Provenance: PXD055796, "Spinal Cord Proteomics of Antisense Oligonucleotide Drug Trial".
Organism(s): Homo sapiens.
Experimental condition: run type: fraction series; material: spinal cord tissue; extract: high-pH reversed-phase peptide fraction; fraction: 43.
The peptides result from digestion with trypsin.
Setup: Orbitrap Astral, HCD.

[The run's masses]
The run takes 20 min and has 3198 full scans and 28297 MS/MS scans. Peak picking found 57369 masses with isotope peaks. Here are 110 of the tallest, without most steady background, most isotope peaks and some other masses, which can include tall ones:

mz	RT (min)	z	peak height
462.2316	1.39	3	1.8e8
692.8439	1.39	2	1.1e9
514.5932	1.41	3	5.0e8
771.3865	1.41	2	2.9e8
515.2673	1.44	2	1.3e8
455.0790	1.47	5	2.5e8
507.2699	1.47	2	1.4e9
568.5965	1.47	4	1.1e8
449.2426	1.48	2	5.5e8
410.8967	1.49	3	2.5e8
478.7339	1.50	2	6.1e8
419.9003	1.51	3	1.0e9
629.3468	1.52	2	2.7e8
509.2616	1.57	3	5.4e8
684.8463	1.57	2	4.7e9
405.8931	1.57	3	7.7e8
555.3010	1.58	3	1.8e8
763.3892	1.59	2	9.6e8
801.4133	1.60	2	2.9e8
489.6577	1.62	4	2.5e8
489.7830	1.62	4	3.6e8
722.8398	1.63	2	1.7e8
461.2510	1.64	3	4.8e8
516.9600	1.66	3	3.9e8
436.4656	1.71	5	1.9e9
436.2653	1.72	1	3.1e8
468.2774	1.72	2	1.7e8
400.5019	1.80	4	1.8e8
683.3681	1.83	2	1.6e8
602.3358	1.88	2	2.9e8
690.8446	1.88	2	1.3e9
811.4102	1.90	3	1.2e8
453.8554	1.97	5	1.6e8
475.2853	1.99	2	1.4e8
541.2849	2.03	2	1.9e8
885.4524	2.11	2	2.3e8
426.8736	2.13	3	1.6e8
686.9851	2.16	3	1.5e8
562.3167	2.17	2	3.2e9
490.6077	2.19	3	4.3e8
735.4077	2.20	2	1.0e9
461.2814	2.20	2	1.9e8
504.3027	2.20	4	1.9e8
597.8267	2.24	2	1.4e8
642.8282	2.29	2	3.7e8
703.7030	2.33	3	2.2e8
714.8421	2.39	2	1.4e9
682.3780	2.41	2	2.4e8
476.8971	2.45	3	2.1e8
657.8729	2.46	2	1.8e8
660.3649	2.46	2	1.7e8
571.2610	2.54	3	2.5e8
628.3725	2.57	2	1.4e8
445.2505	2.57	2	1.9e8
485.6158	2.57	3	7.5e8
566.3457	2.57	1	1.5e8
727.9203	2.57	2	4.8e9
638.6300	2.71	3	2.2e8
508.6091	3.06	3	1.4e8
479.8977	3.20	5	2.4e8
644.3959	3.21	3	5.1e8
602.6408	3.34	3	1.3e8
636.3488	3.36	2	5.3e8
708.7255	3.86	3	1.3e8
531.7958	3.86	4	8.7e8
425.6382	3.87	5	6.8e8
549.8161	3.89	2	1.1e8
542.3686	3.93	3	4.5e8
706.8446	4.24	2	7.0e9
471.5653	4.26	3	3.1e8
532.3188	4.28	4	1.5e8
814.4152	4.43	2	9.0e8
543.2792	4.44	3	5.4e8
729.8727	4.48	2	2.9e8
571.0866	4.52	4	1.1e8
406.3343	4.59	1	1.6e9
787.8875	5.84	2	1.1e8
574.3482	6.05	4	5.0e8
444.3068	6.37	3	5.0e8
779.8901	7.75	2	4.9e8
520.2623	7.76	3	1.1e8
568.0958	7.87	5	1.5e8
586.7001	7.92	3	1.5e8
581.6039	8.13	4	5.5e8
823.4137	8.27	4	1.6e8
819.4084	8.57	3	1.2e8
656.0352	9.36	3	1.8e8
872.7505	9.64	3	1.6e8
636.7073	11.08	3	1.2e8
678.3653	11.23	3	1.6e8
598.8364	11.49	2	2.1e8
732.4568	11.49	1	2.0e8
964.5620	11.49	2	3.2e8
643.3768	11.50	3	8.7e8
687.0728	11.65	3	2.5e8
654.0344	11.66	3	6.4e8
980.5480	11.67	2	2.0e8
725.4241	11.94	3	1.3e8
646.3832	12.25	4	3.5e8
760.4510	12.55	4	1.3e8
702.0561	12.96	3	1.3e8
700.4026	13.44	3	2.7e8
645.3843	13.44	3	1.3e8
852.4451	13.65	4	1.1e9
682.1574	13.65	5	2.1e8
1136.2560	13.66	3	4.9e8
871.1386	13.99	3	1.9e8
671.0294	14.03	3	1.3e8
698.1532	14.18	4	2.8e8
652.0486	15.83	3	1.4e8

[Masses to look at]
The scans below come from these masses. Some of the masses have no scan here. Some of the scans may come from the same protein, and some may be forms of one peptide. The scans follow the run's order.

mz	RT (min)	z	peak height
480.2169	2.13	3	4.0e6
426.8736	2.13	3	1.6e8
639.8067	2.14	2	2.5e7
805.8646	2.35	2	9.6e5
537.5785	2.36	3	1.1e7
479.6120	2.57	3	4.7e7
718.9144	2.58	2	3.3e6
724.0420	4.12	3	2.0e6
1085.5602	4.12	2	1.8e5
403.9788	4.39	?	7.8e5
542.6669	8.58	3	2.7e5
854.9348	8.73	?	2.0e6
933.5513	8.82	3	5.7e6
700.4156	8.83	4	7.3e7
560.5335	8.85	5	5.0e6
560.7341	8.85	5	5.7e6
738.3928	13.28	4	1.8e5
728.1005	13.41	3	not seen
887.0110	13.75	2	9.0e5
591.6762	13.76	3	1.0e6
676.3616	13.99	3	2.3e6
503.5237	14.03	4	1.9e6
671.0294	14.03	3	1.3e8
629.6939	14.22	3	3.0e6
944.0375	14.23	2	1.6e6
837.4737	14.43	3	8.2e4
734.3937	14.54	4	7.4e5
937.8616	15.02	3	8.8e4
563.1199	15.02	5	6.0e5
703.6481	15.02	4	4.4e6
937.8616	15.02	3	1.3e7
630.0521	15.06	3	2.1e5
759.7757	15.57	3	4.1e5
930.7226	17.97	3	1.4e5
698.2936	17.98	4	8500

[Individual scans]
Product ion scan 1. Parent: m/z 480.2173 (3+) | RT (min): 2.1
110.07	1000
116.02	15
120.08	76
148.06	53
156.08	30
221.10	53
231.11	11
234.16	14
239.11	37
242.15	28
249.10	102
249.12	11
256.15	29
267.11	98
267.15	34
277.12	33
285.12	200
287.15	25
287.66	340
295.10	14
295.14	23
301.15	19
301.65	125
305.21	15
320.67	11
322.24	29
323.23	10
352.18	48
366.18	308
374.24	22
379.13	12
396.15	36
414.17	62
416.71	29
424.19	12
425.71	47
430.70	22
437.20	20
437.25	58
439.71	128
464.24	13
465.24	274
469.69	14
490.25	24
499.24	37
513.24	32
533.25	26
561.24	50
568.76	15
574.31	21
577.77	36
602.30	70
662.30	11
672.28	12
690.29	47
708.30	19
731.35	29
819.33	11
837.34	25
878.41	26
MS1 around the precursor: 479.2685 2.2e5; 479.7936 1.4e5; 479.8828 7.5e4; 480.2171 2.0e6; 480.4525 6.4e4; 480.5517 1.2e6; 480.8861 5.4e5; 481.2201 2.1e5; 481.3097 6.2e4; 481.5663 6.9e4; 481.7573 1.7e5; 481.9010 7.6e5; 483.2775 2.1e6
Peak annotations: {"148.06": "y1+", "285.12": "y2+", "708.30": "y5+", "837.34": "y6+", "465.24": "b1+", "602.30": "b2+", "301.65": "b2++", "731.35": "b3+", "366.18": "b3++", "878.41": "b4+", "439.71": "b4++", "513.24": "b5++", "577.77": "b6++", "267.11": "y2-H2O+", "396.15": "y3-H2O+", "690.29": "y5-H2O+", "819.33": "y6-H2O+", "430.70": "b4-H2O++", "568.76": "b6-H2O++", "437.25": "a1+", "574.31": "a2+", "249.12": "internal EF-CO", "267.15": "internal FF-CO", "277.12": "internal EF", "295.14": "internal FF", "414.17": "internal HEF", "424.19": "internal EFF", "110.07": "Imm-H", "120.08": "Imm-F", "305.21": "cleaved tag"}
Top hit: [+304.2071]-C[+57.0215]HEFFEHE - 99%
Source protein: Protein S100-B (S100B, P04271)

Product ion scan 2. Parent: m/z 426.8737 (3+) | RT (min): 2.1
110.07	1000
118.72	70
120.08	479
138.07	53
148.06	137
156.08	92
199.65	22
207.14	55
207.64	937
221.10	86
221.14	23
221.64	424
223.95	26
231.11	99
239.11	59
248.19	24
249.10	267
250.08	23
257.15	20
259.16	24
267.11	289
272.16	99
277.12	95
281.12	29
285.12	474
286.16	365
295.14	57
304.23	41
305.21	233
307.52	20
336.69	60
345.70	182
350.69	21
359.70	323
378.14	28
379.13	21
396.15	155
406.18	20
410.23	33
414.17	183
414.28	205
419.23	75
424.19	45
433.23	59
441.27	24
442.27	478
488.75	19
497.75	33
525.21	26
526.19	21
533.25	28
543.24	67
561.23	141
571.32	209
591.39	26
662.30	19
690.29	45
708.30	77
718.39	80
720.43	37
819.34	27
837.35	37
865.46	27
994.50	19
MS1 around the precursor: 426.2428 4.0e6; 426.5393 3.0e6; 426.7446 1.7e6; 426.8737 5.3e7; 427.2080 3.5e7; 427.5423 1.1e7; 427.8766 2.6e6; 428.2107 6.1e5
Relative to scan 1, the neutral mass is about 160.03 Da lighter. The two peak together, so the shorter may have broken off the longer in the ion source. Recurring here: scan 1's y1+, y2+, y5+ and y6+. Shifted by that mass, divided by the ion's charge: scan 1's b2+ to 442.27 (b1+ here), b2++ to 221.64 (b1++ here), b3+ to 571.32 (b2+ here), b3++ to 286.16 (b2++ here), b4+ to 718.39 (b3+ here).
Peak annotations: {"148.06": "y1+", "285.12": "y2+", "561.23": "y4+", "708.30": "y5+", "837.35": "y6+", "442.27": "b1+", "221.64": "b1++", "571.32": "b2+", "286.16": "b2++", "718.39": "b3+", "359.70": "b3++", "865.46": "b4+", "433.23": "b4++", "994.50": "b5+", "497.75": "b5++", "267.11": "y2-H2O+", "396.15": "y3-H2O+", "690.29": "y5-H2O+", "819.34": "y6-H2O+", "350.69": "b3-H2O++", "488.75": "b5-H2O++", "414.28": "a1+", "277.12": "internal EF", "406.18": "internal EFF-H2O", "424.19": "internal EFF", "110.07": "Imm-H", "120.08": "Imm-F", "305.21": "cleaved tag"}
Top hit: [+304.2071]-HEFFEHE - 98%
Source protein: Protein S100-B (S100B, P04271)

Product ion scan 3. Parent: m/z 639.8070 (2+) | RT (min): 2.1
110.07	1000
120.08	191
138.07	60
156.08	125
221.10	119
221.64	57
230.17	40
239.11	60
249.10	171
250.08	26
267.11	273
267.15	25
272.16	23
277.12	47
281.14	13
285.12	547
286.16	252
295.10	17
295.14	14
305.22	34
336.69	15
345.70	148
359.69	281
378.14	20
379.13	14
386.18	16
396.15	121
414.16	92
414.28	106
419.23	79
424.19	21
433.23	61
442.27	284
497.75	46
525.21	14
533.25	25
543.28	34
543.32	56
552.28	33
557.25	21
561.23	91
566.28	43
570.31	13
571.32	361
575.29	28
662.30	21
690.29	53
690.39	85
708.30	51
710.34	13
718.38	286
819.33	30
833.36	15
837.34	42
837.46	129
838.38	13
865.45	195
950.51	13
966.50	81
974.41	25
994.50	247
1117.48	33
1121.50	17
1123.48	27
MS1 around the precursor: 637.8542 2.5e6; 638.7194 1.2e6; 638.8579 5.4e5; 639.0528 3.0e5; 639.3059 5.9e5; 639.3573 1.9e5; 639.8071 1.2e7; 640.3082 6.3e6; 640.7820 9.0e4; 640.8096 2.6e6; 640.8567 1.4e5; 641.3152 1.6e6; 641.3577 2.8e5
Same neutral mass as scan 2, at another charge and at about the same time. The peaks in common include that scan's b4+, b4++, b5+, b5++, y2+, y4+, y5+ and y6+.
Peak annotations: {"285.12": "y2+", "414.16": "y3+", "561.23": "y4+", "708.30": "y5+", "837.34": "y6+", "442.27": "b1+", "571.32": "b2+", "718.38": "b3+", "865.45": "b4+", "433.23": "b4++", "994.50": "b5+", "497.75": "b5++", "566.28": "b6++", "267.11": "y2-H2O+", "396.15": "y3-H2O+", "690.29": "y5-H2O+", "819.33": "y6-H2O+", "414.28": "a1+", "543.32": "a2+", "690.39": "a3+", "837.46": "a4+", "966.50": "a5+", "267.15": "internal FF-CO", "277.12": "internal EF", "295.14": "internal FF", "424.19": "internal EFF", "110.07": "Imm-H", "120.08": "Imm-F", "305.22": "cleaved tag"}
Top hit: [+304.2071]-HEFFEHE - 99%
Source protein: Protein S100-B (S100B, P04271)

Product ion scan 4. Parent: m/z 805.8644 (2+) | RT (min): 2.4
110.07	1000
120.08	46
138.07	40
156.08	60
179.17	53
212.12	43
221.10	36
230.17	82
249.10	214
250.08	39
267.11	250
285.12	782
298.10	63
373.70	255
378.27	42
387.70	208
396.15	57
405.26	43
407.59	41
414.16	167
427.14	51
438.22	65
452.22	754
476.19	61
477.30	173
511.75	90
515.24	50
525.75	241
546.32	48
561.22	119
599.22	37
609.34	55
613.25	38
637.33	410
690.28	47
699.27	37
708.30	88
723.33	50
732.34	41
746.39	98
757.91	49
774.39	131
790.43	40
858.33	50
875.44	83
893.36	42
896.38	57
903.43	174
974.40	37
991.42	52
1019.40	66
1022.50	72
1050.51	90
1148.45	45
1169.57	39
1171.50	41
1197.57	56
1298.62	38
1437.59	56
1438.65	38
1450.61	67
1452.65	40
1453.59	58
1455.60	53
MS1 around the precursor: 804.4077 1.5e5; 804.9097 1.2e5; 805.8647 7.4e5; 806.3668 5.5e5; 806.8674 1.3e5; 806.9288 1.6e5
Relative to scan 1, this peptide measures about 172.08 Da heavier. Shared peaks include that scan's y2+ and y5+. Shifted by that mass, divided by the ion's charge: that scan's b1+ to 637.33 (b3+ here), b2+ to 774.39 (b4+ here), b3+ to 903.43 (b5+ here), b3++ to 452.22 (b5++ here), b4+ to 1050.51 (b6+ here).
Peak annotations: {"285.12": "y2+", "414.16": "y3+", "561.22": "y4+", "708.30": "y5+", "974.40": "y7+", "477.30": "b2+", "637.33": "b3+", "774.39": "b4+", "903.43": "b5+", "452.22": "b5++", "1050.51": "b6+", "525.75": "b6++", "1197.57": "b7+", "732.34": "b9++", "267.11": "y2-H2O+", "396.15": "y3-H2O+", "690.28": "y5-H2O+", "723.33": "b9-H2O++", "378.27": "a1+", "609.34": "a3+", "746.39": "a4+", "875.44": "a5+", "1022.50": "a6+", "1169.57": "a7+", "427.14": "internal C[+57.0215]HE", "110.07": "Imm-H", "120.08": "Imm-F"}
Top hit: [+304.2071]-TAC[+57.0215]HEFFEHE - 99%
Source protein: Protein S100-B (S100B, P04271)

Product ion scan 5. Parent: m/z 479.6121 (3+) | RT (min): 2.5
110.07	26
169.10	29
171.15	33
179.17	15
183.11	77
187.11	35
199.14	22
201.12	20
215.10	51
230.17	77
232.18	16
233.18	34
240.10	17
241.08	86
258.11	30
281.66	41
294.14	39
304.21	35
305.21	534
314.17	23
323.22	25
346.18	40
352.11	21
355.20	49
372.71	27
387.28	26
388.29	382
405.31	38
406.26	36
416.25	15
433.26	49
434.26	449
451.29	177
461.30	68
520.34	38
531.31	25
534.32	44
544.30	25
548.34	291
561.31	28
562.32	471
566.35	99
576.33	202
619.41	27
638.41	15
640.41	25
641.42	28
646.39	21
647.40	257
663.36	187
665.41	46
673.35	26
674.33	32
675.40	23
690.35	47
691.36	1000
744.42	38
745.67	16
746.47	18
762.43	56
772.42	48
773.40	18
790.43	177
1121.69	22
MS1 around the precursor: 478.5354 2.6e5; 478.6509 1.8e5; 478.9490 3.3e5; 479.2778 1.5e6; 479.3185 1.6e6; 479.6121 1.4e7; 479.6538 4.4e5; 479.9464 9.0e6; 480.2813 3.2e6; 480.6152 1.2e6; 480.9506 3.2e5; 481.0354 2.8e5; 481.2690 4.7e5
Peak annotations: {"548.34": "y2+", "647.40": "y3+", "746.47": "y4+", "434.26": "b1+", "562.32": "b2+", "691.36": "b3+", "790.43": "b4+", "531.31": "y2-NH3+", "544.30": "b2-H2O+", "673.35": "b3-H2O+", "674.33": "b3-NH3+", "772.42": "b4-H2O+", "773.40": "b4-NH3+", "406.26": "a1+", "534.32": "a2+", "663.36": "a3+", "762.43": "a4+", "171.15": "internal VV-CO", "199.14": "internal VV", "240.10": "internal QE-H2O", "258.11": "internal QE", "305.21": "cleaved tag"}
Top hit: [+304.2071]-EQEVVD[-18.0106]K[+304.2071] - 90%
Source protein: Protein S100-B (S100B, P04271)

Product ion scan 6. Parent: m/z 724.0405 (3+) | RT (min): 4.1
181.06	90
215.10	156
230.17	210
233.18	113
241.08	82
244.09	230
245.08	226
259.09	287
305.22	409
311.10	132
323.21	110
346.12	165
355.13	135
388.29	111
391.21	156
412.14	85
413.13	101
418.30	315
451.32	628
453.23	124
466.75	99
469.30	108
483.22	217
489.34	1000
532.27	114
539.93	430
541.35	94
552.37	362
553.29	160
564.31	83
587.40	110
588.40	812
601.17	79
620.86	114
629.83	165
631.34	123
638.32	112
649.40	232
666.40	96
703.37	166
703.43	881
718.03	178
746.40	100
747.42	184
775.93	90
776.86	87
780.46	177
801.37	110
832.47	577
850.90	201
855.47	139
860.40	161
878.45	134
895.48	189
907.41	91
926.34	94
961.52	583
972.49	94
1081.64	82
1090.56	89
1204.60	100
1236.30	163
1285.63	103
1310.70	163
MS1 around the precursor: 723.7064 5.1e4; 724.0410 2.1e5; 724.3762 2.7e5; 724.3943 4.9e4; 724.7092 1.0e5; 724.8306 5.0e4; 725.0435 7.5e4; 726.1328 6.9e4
Peak annotations: {"451.32": "y1+", "552.37": "y2+", "666.40": "y3+", "780.46": "y4+", "895.48": "y5+", "418.30": "b1+", "489.34": "b2+", "588.40": "b3+", "703.43": "b4+", "832.47": "b5+", "961.52": "b6+", "1090.56": "b7+", "1204.60": "b8+", "878.45": "y5-NH3+", "532.27": "y7-NH3++", "718.03": "prec-H2O+++", "215.10": "internal VD", "241.08": "internal EE-H2O", "244.09": "internal EN", "245.08": "internal DE", "259.09": "internal EE"}
Top hit: [+304.2071]-LAVDEEENADNNTK[+304.2071] - 99%
Source protein: Transferrin receptor protein 1 (TFRC, P02786)

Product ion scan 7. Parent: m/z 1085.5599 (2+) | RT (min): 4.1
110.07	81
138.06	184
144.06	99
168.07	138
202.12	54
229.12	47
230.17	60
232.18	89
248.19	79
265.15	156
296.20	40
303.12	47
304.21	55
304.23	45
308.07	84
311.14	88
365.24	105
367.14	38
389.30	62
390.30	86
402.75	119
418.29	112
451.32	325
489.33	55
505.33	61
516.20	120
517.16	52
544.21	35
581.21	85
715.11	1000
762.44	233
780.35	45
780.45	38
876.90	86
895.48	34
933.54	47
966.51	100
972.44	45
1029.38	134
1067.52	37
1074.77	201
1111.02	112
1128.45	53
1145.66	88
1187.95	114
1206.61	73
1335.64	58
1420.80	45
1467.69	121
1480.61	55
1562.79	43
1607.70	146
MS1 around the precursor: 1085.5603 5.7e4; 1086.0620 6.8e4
The same neutral mass as scan 6, in a different charge state and at about the same time. Shared peaks include scan 6's b1+, b2+, y1+, y4+ and y5+.
Peak annotations: {"451.32": "y1+", "780.45": "y4+", "895.48": "y5+", "966.51": "y6+", "1467.69": "y10+", "876.90": "y13++", "418.29": "b1+", "489.33": "b2+", "762.44": "y4-H2O+", "390.30": "a1+"}
Top hit: [+304.2071]-LAVDEEENADNNTK[+304.2071] - 99%
Source protein: Transferrin receptor protein 1 (TFRC, P02786)

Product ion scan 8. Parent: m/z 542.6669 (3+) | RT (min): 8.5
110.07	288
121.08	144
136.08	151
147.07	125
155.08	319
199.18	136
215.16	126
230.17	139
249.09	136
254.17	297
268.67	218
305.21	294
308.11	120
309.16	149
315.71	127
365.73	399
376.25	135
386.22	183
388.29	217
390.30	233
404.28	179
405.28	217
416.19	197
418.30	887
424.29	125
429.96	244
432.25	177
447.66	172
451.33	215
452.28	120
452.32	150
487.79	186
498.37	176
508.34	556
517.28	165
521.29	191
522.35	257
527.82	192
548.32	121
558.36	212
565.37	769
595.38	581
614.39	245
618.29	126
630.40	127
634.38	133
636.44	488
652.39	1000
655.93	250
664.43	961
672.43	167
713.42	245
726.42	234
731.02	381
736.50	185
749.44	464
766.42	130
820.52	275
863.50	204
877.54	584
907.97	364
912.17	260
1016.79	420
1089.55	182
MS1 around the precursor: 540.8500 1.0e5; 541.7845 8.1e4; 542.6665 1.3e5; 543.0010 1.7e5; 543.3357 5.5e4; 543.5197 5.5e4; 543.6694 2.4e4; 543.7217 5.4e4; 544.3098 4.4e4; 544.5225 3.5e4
Peak annotations: {"451.33": "y1+", "508.34": "y2+", "595.38": "y3+", "652.39": "y4+", "749.44": "y5+", "863.50": "y7+", "432.25": "y7++", "418.30": "b1+", "565.37": "b2+", "664.43": "b3+", "820.52": "b5+", "877.54": "b6+", "634.38": "y4-H2O+", "390.30": "a1+", "636.44": "a3+", "155.08": "internal GP", "305.21": "cleaved tag"}
Top hit: [+304.2071]-IFVVGGPGSGK[+304.2071] - 99%
Source protein: Adenylate kinase isoenzyme 1 (AK1, P00568)

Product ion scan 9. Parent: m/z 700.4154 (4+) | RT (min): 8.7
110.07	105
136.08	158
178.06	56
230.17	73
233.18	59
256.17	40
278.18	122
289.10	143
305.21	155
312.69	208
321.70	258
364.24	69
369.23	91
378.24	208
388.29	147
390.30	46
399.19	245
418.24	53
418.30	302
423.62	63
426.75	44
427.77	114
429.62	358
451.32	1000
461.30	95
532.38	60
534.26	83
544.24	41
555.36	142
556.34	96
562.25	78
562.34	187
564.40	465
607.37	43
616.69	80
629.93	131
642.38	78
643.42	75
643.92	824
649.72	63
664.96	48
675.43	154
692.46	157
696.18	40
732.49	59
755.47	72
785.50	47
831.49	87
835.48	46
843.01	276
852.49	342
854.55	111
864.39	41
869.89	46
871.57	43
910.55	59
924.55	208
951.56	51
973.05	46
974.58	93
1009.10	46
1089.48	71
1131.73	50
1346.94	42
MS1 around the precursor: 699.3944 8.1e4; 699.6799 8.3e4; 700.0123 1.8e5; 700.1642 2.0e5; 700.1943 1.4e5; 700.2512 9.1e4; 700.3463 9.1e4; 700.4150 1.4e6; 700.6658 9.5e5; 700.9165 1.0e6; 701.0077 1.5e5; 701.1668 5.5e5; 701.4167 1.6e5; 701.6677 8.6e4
Peak annotations: {"451.32": "y1+", "564.40": "y2+", "692.46": "y3+", "852.49": "y4+", "426.75": "y4++", "951.56": "y5+", "973.05": "y11++", "418.30": "b1+", "555.36": "b2+", "278.18": "b2++", "642.38": "b3+", "321.70": "b3++", "755.47": "b4+", "378.24": "b4++", "854.55": "b5+", "427.77": "b5++", "643.92": "b6++", "429.62": "b6+++", "785.50": "b9++", "843.01": "b10++", "562.34": "b10+++", "924.55": "b11++", "616.69": "b11+++", "649.72": "b12+++", "675.43": "y3-NH3+", "418.24": "y4-NH3++", "312.69": "b3-H2O++", "369.23": "b4-H2O++", "390.30": "a1+", "289.10": "internal C[+57.0215]Q", "399.19": "internal PSVD", "532.38": "internal VK[+304.2071]", "562.25": "internal PSVDY", "732.49": "internal SLVK[+304.2071]", "110.07": "Imm-H", "136.08": "Imm-Y", "305.21": "cleaved tag"}
Top hit: [+304.2071]-LHSLVK[+304.2071]PSVDYVC[+57.0215]QLK[+304.2071] - 99%
Source protein: Glutathione S-transferase LANCL1 (LANCL1, O43813)

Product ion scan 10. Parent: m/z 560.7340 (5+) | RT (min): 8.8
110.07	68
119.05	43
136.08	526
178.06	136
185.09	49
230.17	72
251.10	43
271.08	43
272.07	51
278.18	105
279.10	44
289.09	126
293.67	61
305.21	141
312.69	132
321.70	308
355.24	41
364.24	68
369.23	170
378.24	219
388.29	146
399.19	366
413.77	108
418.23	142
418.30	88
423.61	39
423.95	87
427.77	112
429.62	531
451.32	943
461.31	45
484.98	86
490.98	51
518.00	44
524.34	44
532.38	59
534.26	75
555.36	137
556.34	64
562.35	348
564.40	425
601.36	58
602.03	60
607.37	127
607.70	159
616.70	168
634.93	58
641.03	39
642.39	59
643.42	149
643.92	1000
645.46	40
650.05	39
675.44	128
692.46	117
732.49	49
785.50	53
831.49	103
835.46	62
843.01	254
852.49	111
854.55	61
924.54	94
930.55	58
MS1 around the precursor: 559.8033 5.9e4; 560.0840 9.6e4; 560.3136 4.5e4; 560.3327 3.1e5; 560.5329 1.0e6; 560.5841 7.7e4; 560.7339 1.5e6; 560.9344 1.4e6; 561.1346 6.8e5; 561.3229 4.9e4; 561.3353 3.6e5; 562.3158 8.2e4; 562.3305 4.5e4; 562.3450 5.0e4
Peak annotations: {"451.32": "y1+", "564.40": "y2+", "692.46": "y3+", "852.49": "y4+", "418.30": "b1+", "555.36": "b2+", "278.18": "b2++", "642.39": "b3+", "321.70": "b3++", "378.24": "b4++", "854.55": "b5+", "427.77": "b5++", "643.92": "b6++", "429.62": "b6+++", "490.98": "b8+++", "785.50": "b9++", "843.01": "b10++", "562.35": "b10+++", "924.54": "b11++", "616.70": "b11+++", "675.44": "y3-NH3+", "835.46": "y4-NH3+", "418.23": "y4-NH3++", "312.69": "b3-H2O++", "369.23": "b4-H2O++", "185.09": "internal PS", "251.10": "internal DY-CO", "279.10": "internal DY", "289.09": "internal C[+57.0215]Q", "399.19": "internal PSVD", "532.38": "internal VK[+304.2071]", "645.46": "internal LVK[+304.2071]", "732.49": "internal SLVK[+304.2071]", "110.07": "Imm-H", "136.08": "Imm-Y", "305.21": "cleaved tag"}
Top hit: [+304.2071]-LHSLVK[+304.2071]PSVDYVC[+57.0215]QLK[+304.2071] as its M+1 isotope - 99%
Source protein: Glutathione S-transferase LANCL1 (LANCL1, O43813)

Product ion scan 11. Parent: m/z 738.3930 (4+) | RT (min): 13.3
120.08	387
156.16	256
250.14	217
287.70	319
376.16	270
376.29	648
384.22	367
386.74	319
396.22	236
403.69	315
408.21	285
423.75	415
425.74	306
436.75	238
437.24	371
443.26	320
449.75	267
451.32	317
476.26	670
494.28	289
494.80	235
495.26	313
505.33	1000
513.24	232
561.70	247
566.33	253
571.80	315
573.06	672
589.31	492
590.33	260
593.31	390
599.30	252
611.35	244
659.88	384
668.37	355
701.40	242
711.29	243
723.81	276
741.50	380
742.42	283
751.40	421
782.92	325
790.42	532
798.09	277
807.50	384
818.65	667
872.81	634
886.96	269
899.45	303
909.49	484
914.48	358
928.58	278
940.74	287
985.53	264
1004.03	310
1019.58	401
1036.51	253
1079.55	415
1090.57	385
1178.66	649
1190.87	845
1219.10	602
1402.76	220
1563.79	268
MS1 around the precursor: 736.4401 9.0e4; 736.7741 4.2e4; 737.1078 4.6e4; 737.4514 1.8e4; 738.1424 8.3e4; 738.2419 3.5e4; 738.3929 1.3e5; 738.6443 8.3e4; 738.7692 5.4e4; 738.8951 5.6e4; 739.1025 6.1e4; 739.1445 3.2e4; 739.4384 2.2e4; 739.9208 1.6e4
Peak annotations: {"451.32": "y1+", "611.35": "y2+", "668.37": "y3+", "408.21": "y4++", "914.48": "y5+", "985.53": "y6+", "593.31": "y8++", "886.96": "y15++", "505.33": "b2+", "751.40": "y4-CH4SO+", "376.29": "a1+", "120.08": "Imm-F"}
Top hit: [+304.2071]-VTPGSTC[+57.0215]AVFGLGGVGLSAVM[+15.9949]GC[+57.0215]K[+304.2071] as its M+1 isotope - 90%
Source protein: All-trans-retinol dehydrogenase [NAD(+)] ADH1B (ADH1B, P00325) (or a close relative)

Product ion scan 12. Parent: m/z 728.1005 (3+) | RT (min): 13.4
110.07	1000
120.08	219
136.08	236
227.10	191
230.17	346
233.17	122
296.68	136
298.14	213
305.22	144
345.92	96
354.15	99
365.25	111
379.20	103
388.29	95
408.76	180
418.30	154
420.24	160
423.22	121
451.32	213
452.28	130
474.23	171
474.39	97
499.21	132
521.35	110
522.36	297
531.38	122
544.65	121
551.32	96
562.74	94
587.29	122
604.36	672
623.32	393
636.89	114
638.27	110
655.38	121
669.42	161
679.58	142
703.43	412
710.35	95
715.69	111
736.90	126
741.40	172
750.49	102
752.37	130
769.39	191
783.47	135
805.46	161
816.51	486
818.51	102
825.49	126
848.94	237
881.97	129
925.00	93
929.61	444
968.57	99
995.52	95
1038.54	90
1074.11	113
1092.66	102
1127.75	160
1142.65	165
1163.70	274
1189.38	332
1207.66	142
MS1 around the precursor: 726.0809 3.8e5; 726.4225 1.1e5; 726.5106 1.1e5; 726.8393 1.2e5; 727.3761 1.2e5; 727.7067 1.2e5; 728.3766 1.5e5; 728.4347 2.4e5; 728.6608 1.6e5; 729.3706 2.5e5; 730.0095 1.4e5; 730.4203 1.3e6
Peak annotations: {"451.32": "y1+", "522.36": "y2+", "669.42": "y3+", "783.47": "y4+", "825.49": "y12++", "420.24": "b1+", "604.36": "b3+", "703.43": "b4+", "816.51": "b5+", "929.61": "b6+", "1092.66": "b7+", "1163.70": "b8+", "110.07": "Imm-H", "120.08": "Imm-F", "136.08": "Imm-Y"}
Top hit: [+304.2071]-DIAVLLYAHVNFAK[+304.2071] - 99%
Source protein: KN motif and ankyrin repeat domain-containing protein 1 (KANK1, Q14678)

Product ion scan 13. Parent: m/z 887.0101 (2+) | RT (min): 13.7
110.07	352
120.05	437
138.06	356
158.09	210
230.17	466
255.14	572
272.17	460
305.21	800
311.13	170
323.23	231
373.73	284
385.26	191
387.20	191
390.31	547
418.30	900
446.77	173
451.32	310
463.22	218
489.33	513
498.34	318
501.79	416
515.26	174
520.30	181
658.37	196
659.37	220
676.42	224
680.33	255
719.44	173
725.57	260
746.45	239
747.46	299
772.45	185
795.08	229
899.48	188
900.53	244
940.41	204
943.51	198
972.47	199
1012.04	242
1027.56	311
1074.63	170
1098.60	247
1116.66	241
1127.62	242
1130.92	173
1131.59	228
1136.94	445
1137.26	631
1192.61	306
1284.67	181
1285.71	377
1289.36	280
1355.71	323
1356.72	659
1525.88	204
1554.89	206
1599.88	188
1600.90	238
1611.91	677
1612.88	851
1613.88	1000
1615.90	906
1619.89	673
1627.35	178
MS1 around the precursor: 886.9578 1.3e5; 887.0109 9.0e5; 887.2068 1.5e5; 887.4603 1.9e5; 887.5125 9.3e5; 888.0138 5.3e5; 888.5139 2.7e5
Peak annotations: {"272.17": "y2+", "385.26": "y3+", "498.34": "y4+", "658.37": "y5+", "1027.56": "y8+", "1098.60": "y9+", "1284.67": "y10+", "1355.71": "y11+", "418.30": "b1+", "489.33": "b2+", "746.45": "b4+", "158.09": "y1-NH3+", "255.14": "y2-NH3+", "390.31": "a1+", "387.20": "internal LC[+57.0215]L", "515.26": "internal QLC[+57.0215]L", "305.21": "cleaved tag"}
Top hit: [+304.2071]-LAWAQQLC[+57.0215]LLPR - 99%
Source protein: Ral GTPase-activating protein subunit beta (RALGAPB, Q86X10)

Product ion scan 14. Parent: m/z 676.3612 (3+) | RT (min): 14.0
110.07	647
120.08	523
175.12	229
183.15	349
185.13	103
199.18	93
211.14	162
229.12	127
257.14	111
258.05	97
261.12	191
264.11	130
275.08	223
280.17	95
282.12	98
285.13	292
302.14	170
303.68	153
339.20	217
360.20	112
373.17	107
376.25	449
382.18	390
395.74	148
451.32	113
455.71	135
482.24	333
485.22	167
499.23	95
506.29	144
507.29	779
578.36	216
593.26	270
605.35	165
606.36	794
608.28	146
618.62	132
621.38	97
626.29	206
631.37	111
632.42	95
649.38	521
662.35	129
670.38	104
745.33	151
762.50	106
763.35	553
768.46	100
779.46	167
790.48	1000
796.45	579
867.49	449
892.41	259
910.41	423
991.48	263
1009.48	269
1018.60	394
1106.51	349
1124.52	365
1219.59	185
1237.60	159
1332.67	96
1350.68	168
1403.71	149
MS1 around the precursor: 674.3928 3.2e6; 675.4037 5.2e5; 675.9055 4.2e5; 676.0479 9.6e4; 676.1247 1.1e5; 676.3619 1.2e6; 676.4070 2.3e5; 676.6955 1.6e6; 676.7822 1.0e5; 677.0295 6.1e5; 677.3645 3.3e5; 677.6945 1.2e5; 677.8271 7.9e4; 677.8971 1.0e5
Peak annotations: {"175.12": "y1+", "482.24": "y4+", "763.35": "y6+", "382.18": "y6++", "910.41": "y7+", "455.71": "y7++", "1009.48": "y8+", "1124.52": "y9+", "1237.60": "y10+", "1350.68": "y11+", "376.25": "b1+", "507.29": "b2+", "606.36": "b3+", "790.48": "b5+", "1018.60": "b7+", "302.14": "y3-NH3+", "593.26": "y5-NH3+", "745.33": "y6-H2O+", "373.17": "y6-H2O++", "892.41": "y7-H2O+", "991.48": "y8-H2O+", "1106.51": "y9-H2O+", "1219.59": "y10-H2O+", "1332.67": "y11-H2O+", "1403.71": "y12-H2O+", "578.36": "a3+", "185.13": "internal AL", "229.12": "internal ID", "282.12": "internal H[+15.9949]Q", "110.07": "Imm-H", "120.08": "Imm-F"}
Top hit: [+304.2071]-AMVALIDVFH[+15.9949]QYSGR - 55%; or another sequence or form - 45%
Source protein: Protein S100-B (S100B, P04271), if the peptide is right

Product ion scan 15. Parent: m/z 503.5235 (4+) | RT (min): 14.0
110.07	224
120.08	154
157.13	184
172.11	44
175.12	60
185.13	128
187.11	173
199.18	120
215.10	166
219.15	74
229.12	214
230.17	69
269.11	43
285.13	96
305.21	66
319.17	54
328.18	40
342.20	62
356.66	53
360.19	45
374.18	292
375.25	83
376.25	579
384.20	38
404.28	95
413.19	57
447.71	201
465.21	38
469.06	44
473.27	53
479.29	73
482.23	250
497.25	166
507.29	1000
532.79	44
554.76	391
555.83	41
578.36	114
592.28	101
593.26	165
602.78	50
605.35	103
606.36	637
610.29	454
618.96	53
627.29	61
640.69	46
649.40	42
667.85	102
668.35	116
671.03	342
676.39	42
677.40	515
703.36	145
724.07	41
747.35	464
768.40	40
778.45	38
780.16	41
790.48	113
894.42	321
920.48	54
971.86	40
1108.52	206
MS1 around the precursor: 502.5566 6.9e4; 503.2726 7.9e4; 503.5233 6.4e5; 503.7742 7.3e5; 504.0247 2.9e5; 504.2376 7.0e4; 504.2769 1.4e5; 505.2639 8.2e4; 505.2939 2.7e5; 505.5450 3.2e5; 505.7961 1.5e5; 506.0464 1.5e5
Peak annotations: {"175.12": "y1+", "319.17": "y3+", "482.23": "y4+", "610.29": "y5+", "747.35": "y6+", "374.18": "y6++", "894.42": "y7+", "447.71": "y7++", "497.25": "y8++", "1108.52": "y9+", "554.76": "y9++", "667.85": "y11++", "703.36": "y12++", "376.25": "b1+", "507.29": "b2+", "606.36": "b3+", "677.40": "b4+", "790.48": "b5+", "465.21": "y4-NH3+", "592.28": "y5-H2O+", "593.26": "y5-NH3+", "602.78": "y10-NH3++", "479.29": "a2+", "578.36": "a3+", "649.40": "a4+", "671.03": "prec+++", "157.13": "internal AL-CO", "185.13": "internal AL", "187.11": "internal DV-CO", "215.10": "internal DV", "229.12": "internal ID", "285.13": "internal FH", "328.18": "internal IDV", "342.20": "internal LID", "384.20": "internal VFH", "413.19": "internal FHQ", "110.07": "Imm-H", "120.08": "Imm-F", "305.21": "cleaved tag", "668.35": "y11++ iso1"}
Top hit: [+304.2071]-AMVALIDVFHQYSGR - 99%
Source protein: Protein S100-B (S100B, P04271)

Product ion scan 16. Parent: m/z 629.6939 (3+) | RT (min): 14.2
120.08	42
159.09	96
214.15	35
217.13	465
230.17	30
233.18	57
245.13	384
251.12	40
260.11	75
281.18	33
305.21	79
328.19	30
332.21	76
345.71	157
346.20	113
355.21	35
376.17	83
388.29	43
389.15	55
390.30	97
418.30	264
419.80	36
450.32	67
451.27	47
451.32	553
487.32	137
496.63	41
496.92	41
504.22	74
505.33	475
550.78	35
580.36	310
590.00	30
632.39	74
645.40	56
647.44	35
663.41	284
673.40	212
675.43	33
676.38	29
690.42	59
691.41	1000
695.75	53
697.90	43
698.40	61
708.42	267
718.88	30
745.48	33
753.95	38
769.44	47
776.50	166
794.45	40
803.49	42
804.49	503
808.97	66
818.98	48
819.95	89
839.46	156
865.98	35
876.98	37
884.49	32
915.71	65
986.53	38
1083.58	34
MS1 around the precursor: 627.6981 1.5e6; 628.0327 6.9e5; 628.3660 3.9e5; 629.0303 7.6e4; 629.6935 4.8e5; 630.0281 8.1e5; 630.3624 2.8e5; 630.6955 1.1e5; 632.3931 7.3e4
Peak annotations: {"451.32": "y1+", "580.36": "y2+", "708.42": "y3+", "839.46": "y4+", "986.53": "y5+", "1083.58": "y6+", "418.30": "b1+", "505.33": "b2+", "691.41": "b3+", "804.49": "b4+", "345.71": "y3-H2O++", "346.20": "y3-NH3++", "487.32": "b2-H2O+", "673.40": "b3-H2O+", "390.30": "a1+", "663.41": "a3+", "776.50": "a4+", "217.13": "internal PF-CO", "245.13": "internal PF", "260.11": "internal MQ", "389.15": "internal MQE", "504.22": "internal PFMQ", "120.08": "Imm-F", "159.09": "Imm-W", "305.21": "cleaved tag"}
Top hit: [+304.2071]-ISWIPFMQEK[+304.2071] - 99%
Source protein: Protein O-GlcNAcase (OGA, O60502)

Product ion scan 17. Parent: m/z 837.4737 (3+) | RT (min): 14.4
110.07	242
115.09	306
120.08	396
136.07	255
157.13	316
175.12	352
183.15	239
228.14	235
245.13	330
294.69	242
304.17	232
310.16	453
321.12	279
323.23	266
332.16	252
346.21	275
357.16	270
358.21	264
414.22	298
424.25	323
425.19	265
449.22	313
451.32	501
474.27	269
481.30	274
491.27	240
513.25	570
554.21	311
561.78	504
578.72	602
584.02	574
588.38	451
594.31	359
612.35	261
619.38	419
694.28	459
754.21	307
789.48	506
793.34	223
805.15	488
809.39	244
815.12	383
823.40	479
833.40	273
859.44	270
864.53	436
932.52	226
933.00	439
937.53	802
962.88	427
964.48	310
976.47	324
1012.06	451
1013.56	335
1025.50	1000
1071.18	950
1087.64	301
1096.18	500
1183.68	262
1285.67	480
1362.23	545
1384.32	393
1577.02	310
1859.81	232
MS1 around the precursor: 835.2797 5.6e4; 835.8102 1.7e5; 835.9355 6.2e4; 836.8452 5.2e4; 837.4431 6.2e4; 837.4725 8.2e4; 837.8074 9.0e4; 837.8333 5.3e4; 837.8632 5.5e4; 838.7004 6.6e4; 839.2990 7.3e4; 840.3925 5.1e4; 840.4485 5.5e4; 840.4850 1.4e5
Peak annotations: {"451.32": "y1+", "588.38": "y2+", "294.69": "y2++", "864.53": "y4+", "1025.50": "b7+", "424.25": "y4-NH3++", "110.07": "Imm-H", "120.08": "Imm-F", "136.07": "Imm-Y"}
Top hit: [+304.2071]-FLC[+57.0215]GDAGPLAVAAVLYHK[+304.2071] - 60%; or another sequence or form - 40%
Source protein: Glutathione S-transferase LANCL1 (LANCL1, O43813), if the peptide is right

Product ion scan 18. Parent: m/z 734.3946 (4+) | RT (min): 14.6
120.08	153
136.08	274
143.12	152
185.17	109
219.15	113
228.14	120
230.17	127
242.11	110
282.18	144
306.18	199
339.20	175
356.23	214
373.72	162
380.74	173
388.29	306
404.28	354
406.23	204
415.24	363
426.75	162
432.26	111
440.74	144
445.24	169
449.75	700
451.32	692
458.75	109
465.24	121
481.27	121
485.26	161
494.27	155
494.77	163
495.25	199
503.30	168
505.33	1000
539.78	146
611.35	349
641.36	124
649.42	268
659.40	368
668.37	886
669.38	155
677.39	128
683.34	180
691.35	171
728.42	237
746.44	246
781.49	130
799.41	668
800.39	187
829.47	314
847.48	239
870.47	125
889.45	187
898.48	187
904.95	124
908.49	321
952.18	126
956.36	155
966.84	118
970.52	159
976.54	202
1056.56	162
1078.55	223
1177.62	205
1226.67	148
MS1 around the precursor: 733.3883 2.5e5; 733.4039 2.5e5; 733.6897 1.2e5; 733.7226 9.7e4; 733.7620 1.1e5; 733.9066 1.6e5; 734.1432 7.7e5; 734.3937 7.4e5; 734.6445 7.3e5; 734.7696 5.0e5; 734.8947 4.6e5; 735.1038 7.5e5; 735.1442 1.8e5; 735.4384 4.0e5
Peak annotations: {"451.32": "y1+", "611.35": "y2+", "306.18": "y2++", "668.37": "y3+", "799.41": "y4+", "898.48": "y5+", "449.75": "y5++", "485.26": "y6++", "1056.56": "y7+", "1226.67": "y9+", "404.28": "b1+", "505.33": "b2+", "659.40": "b4+", "746.44": "b5+", "847.48": "b6+", "1078.55": "b8+", "1177.62": "b9+", "870.47": "y15-NH3++", "728.42": "b5-H2O+", "829.47": "b6-H2O+", "228.14": "internal GLG", "242.11": "internal PGS", "120.08": "Imm-F"}
Top hit: [+304.2071]-VTPGSTC[+57.0215]AVFGLGGVGLSAVMGC[+57.0215]K[+304.2071] as its M+1 isotope - 99%
Source protein: All-trans-retinol dehydrogenase [NAD(+)] ADH1B (ADH1B, P00325) (or a close relative)

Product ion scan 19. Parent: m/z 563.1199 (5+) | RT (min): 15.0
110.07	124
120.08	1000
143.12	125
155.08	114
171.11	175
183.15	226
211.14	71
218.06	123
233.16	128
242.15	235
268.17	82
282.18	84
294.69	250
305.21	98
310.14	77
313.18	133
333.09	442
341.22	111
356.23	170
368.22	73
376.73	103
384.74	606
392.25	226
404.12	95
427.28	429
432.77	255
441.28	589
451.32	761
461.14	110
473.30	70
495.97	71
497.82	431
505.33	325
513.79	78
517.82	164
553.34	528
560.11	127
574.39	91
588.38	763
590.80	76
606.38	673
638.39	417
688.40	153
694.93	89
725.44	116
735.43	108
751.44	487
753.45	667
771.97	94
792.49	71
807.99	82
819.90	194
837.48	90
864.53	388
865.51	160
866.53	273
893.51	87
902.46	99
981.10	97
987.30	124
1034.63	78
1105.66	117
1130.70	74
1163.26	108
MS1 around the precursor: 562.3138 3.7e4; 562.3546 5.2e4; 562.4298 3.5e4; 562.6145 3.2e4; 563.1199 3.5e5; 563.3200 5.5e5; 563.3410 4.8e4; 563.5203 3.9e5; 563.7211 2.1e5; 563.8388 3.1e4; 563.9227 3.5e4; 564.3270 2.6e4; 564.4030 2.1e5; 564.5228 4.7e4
Peak annotations: {"451.32": "y1+", "588.38": "y2+", "294.69": "y2++", "751.44": "y3+", "864.53": "y4+", "432.77": "y4++", "1034.63": "y6+", "517.82": "y6++", "1105.66": "y7+", "553.34": "y7++", "638.39": "y9++", "694.93": "y10++", "495.97": "y11+++", "771.97": "y12++", "893.51": "y15++", "392.25": "b1+", "505.33": "b2+", "606.38": "b3+", "753.45": "b4+", "866.53": "b5+", "735.43": "b4-H2O+", "725.44": "a4+", "143.12": "internal AV-CO", "155.08": "internal GP", "171.11": "internal AV", "183.15": "internal PL-CO", "211.14": "internal PL", "218.06": "internal C[+57.0215]G", "242.15": "internal AVA", "268.17": "internal GPL", "282.18": "internal PLA", "313.18": "internal AVAA", "333.09": "internal C[+57.0215]GD", "341.22": "internal VAAV", "404.12": "internal C[+57.0215]GDA", "110.07": "Imm-H", "120.08": "Imm-F", "305.21": "cleaved tag"}
Top hit: [+304.2071]-SITFLC[+57.0215]GDAGPLAVAAVLYHK[+304.2071] - 99%
Source protein: Glutathione S-transferase LANCL1 (LANCL1, O43813)

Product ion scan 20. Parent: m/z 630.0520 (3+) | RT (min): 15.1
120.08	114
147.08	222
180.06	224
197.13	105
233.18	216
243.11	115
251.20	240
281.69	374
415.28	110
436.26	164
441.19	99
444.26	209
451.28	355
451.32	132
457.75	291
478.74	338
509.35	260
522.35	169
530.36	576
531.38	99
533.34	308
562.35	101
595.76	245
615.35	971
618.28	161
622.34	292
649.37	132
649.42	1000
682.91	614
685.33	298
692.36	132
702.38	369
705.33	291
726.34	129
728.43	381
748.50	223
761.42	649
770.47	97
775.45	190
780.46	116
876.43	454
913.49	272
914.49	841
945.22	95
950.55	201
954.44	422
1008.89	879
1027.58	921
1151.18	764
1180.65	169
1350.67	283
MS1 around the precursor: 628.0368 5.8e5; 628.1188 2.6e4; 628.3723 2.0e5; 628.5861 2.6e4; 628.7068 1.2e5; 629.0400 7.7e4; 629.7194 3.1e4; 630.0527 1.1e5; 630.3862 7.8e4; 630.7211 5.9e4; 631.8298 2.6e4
Peak annotations: {"451.32": "y1+", "649.42": "y3+", "748.50": "y4+", "615.35": "b2+", "728.43": "b3+", "914.49": "b5+", "1027.58": "b6+", "120.08": "Imm-F"}
Top hit: [+304.2071]-YFLADLLVPTK[+304.2071] - 99%
Source protein: Glutathione S-transferase LANCL1 (LANCL1, O43813)

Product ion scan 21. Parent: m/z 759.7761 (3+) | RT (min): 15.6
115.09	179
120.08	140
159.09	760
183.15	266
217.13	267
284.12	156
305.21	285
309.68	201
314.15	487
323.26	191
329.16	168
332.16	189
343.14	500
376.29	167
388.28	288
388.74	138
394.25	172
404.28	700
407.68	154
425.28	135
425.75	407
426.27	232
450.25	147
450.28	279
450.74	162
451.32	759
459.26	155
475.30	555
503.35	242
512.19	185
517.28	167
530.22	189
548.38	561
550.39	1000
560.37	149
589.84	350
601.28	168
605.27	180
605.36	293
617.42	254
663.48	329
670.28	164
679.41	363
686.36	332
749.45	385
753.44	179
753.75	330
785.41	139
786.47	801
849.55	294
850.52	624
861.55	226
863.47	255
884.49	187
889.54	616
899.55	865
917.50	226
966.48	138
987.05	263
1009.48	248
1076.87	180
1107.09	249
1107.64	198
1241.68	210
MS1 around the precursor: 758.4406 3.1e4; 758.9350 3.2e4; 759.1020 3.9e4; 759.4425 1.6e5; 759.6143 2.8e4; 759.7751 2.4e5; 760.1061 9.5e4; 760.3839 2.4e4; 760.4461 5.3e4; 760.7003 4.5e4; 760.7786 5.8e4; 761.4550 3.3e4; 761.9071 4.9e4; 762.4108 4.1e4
Peak annotations: {"451.32": "y1+", "550.39": "y2+", "663.48": "y3+", "849.55": "y4+", "425.28": "y4++", "404.28": "b1+", "503.35": "b2+", "560.37": "b3+", "786.47": "b5+", "899.55": "b6+", "1241.68": "b9+", "376.29": "a1+", "753.44": "prec-H2O+++", "284.12": "internal GPE", "343.14": "internal PMN", "159.09": "Imm-W", "305.21": "cleaved tag"}
Top hit: [+304.2071]-VVGPELPMNWWIVK[+304.2071] as its M+1 isotope - 99%
Source protein: KN motif and ankyrin repeat domain-containing protein 1 (KANK1, Q14678)

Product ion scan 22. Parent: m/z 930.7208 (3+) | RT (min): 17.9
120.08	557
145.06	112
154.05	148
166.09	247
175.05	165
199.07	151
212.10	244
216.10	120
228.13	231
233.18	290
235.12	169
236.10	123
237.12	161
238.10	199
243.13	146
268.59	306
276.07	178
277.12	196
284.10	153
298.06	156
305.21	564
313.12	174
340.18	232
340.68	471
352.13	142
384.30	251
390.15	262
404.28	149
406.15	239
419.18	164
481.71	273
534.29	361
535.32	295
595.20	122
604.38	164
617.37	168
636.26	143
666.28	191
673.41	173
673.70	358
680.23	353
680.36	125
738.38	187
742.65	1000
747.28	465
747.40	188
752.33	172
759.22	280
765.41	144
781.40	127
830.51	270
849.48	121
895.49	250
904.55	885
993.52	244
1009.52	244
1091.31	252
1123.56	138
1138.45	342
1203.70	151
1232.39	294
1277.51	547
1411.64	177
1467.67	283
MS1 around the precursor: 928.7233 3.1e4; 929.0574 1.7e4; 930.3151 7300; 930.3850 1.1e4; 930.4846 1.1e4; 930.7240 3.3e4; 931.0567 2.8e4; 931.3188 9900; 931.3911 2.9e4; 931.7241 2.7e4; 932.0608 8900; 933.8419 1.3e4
Peak annotations: {"166.09": "y1+", "237.12": "y2+", "747.28": "y19+++", "404.28": "b1+", "680.36": "b3+", "781.40": "b4+", "1009.52": "b6+", "1123.56": "b7+", "1467.67": "b11+", "120.08": "Imm-F", "305.21": "cleaved tag"}
Top hit: [+304.2071]-VM[+15.9949]ETLDNDGDGEC[+57.0215]DFQEFMAF - 90%
Source protein: Protein S100-B (S100B, P04271)

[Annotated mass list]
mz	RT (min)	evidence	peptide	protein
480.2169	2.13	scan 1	[+304.2071]-C[+57.0215]HEFFEHE	S100B
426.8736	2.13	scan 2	[+304.2071]-HEFFEHE	S100B
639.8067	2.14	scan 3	[+304.2071]-HEFFEHE	S100B
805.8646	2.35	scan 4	[+304.2071]-TAC[+57.0215]HEFFEHE	S100B
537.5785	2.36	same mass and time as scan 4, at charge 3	[+304.2071]-TAC[+57.0215]HEFFEHE	S100B
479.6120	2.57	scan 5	[+304.2071]-EQEVVD[-18.0106]K[+304.2071]	S100B
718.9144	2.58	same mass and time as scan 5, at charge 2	[+304.2071]-EQEVVD[-18.0106]K[+304.2071]	S100B
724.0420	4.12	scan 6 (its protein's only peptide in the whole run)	[+304.2071]-LAVDEEENADNNTK[+304.2071]	TFRC (rests on one peptide)
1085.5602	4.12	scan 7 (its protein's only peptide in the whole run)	[+304.2071]-LAVDEEENADNNTK[+304.2071]	TFRC (rests on one peptide)
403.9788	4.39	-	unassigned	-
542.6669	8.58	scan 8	[+304.2071]-IFVVGGPGSGK[+304.2071]	AK1
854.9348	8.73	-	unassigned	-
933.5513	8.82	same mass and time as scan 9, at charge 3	[+304.2071]-LHSLVK[+304.2071]PSVDYVC[+57.0215]QLK[+304.2071]	LANCL1
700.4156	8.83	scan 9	[+304.2071]-LHSLVK[+304.2071]PSVDYVC[+57.0215]QLK[+304.2071]	LANCL1
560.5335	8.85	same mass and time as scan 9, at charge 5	[+304.2071]-LHSLVK[+304.2071]PSVDYVC[+57.0215]QLK[+304.2071]	LANCL1
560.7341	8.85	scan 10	[+304.2071]-LHSLVK[+304.2071]PSVDYVC[+57.0215]QLK[+304.2071] as its M+1 isotope	LANCL1
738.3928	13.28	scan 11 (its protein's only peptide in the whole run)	[+304.2071]-VTPGSTC[+57.0215]AVFGLGGVGLSAVM[+15.9949]GC[+57.0215]K[+304.2071] as its M+1 isotope	ADH1B (or a close relative) (rests on one peptide)
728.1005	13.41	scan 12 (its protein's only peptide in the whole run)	[+304.2071]-DIAVLLYAHVNFAK[+304.2071]	KANK1 (rests on one peptide)
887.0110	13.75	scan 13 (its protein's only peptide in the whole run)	[+304.2071]-LAWAQQLC[+57.0215]LLPR	RALGAPB (rests on one peptide)
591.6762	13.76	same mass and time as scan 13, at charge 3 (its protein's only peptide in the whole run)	[+304.2071]-LAWAQQLC[+57.0215]LLPR	RALGAPB (rests on one peptide)
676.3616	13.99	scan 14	[+304.2071]-AMVALIDVFH[+15.9949]QYSGR (uncertain)	S100B, if the peptide is right
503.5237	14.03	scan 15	[+304.2071]-AMVALIDVFHQYSGR	S100B
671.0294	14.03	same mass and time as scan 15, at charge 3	[+304.2071]-AMVALIDVFHQYSGR	S100B
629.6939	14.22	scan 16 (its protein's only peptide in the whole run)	[+304.2071]-ISWIPFMQEK[+304.2071]	OGA (rests on one peptide)
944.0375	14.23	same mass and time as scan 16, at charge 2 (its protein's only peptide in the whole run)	[+304.2071]-ISWIPFMQEK[+304.2071]	OGA (rests on one peptide)
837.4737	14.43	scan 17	[+304.2071]-FLC[+57.0215]GDAGPLAVAAVLYHK[+304.2071] (uncertain)	LANCL1, if the peptide is right
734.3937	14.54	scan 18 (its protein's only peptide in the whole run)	[+304.2071]-VTPGSTC[+57.0215]AVFGLGGVGLSAVMGC[+57.0215]K[+304.2071] as its M+1 isotope	ADH1B (or a close relative) (rests on one peptide)
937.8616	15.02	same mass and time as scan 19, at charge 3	[+304.2071]-SITFLC[+57.0215]GDAGPLAVAAVLYHK[+304.2071]	LANCL1
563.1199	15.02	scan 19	[+304.2071]-SITFLC[+57.0215]GDAGPLAVAAVLYHK[+304.2071]	LANCL1
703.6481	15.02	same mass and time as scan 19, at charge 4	[+304.2071]-SITFLC[+57.0215]GDAGPLAVAAVLYHK[+304.2071]	LANCL1
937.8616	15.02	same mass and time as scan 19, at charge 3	[+304.2071]-SITFLC[+57.0215]GDAGPLAVAAVLYHK[+304.2071]	LANCL1
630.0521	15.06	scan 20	[+304.2071]-YFLADLLVPTK[+304.2071]	LANCL1
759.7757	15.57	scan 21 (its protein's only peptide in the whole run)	[+304.2071]-VVGPELPMNWWIVK[+304.2071] as its M+1 isotope	KANK1 (rests on one peptide)
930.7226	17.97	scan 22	[+304.2071]-VM[+15.9949]ETLDNDGDGEC[+57.0215]DFQEFMAF	S100B
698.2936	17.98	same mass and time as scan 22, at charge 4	[+304.2071]-VM[+15.9949]ETLDNDGDGEC[+57.0215]DFQEFMAF	S100B

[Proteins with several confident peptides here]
- Scans 1, 2, 3, 4, 5, 15 and 22: 6 peptides of Protein S100-B (S100B, P04271). These scans cover residues 7-21, 50-77 and 83-92 of its 92 residues. Scan 14 may belong here too.
- Scans 9, 10, 19 and 20: 3 peptides of Glutathione S-transferase LANCL1 (LANCL1, O43813). These scans cover residues 103-123, 240-255 and 381-391 of its 399 residues. Scan 17 may belong here too.
- Scans 12 and 21: 2 peptides of KN motif and ankyrin repeat domain-containing protein 1 (KANK1, Q14678). These scans cover residues 559-572 and 1315-1328 of its 1352 residues.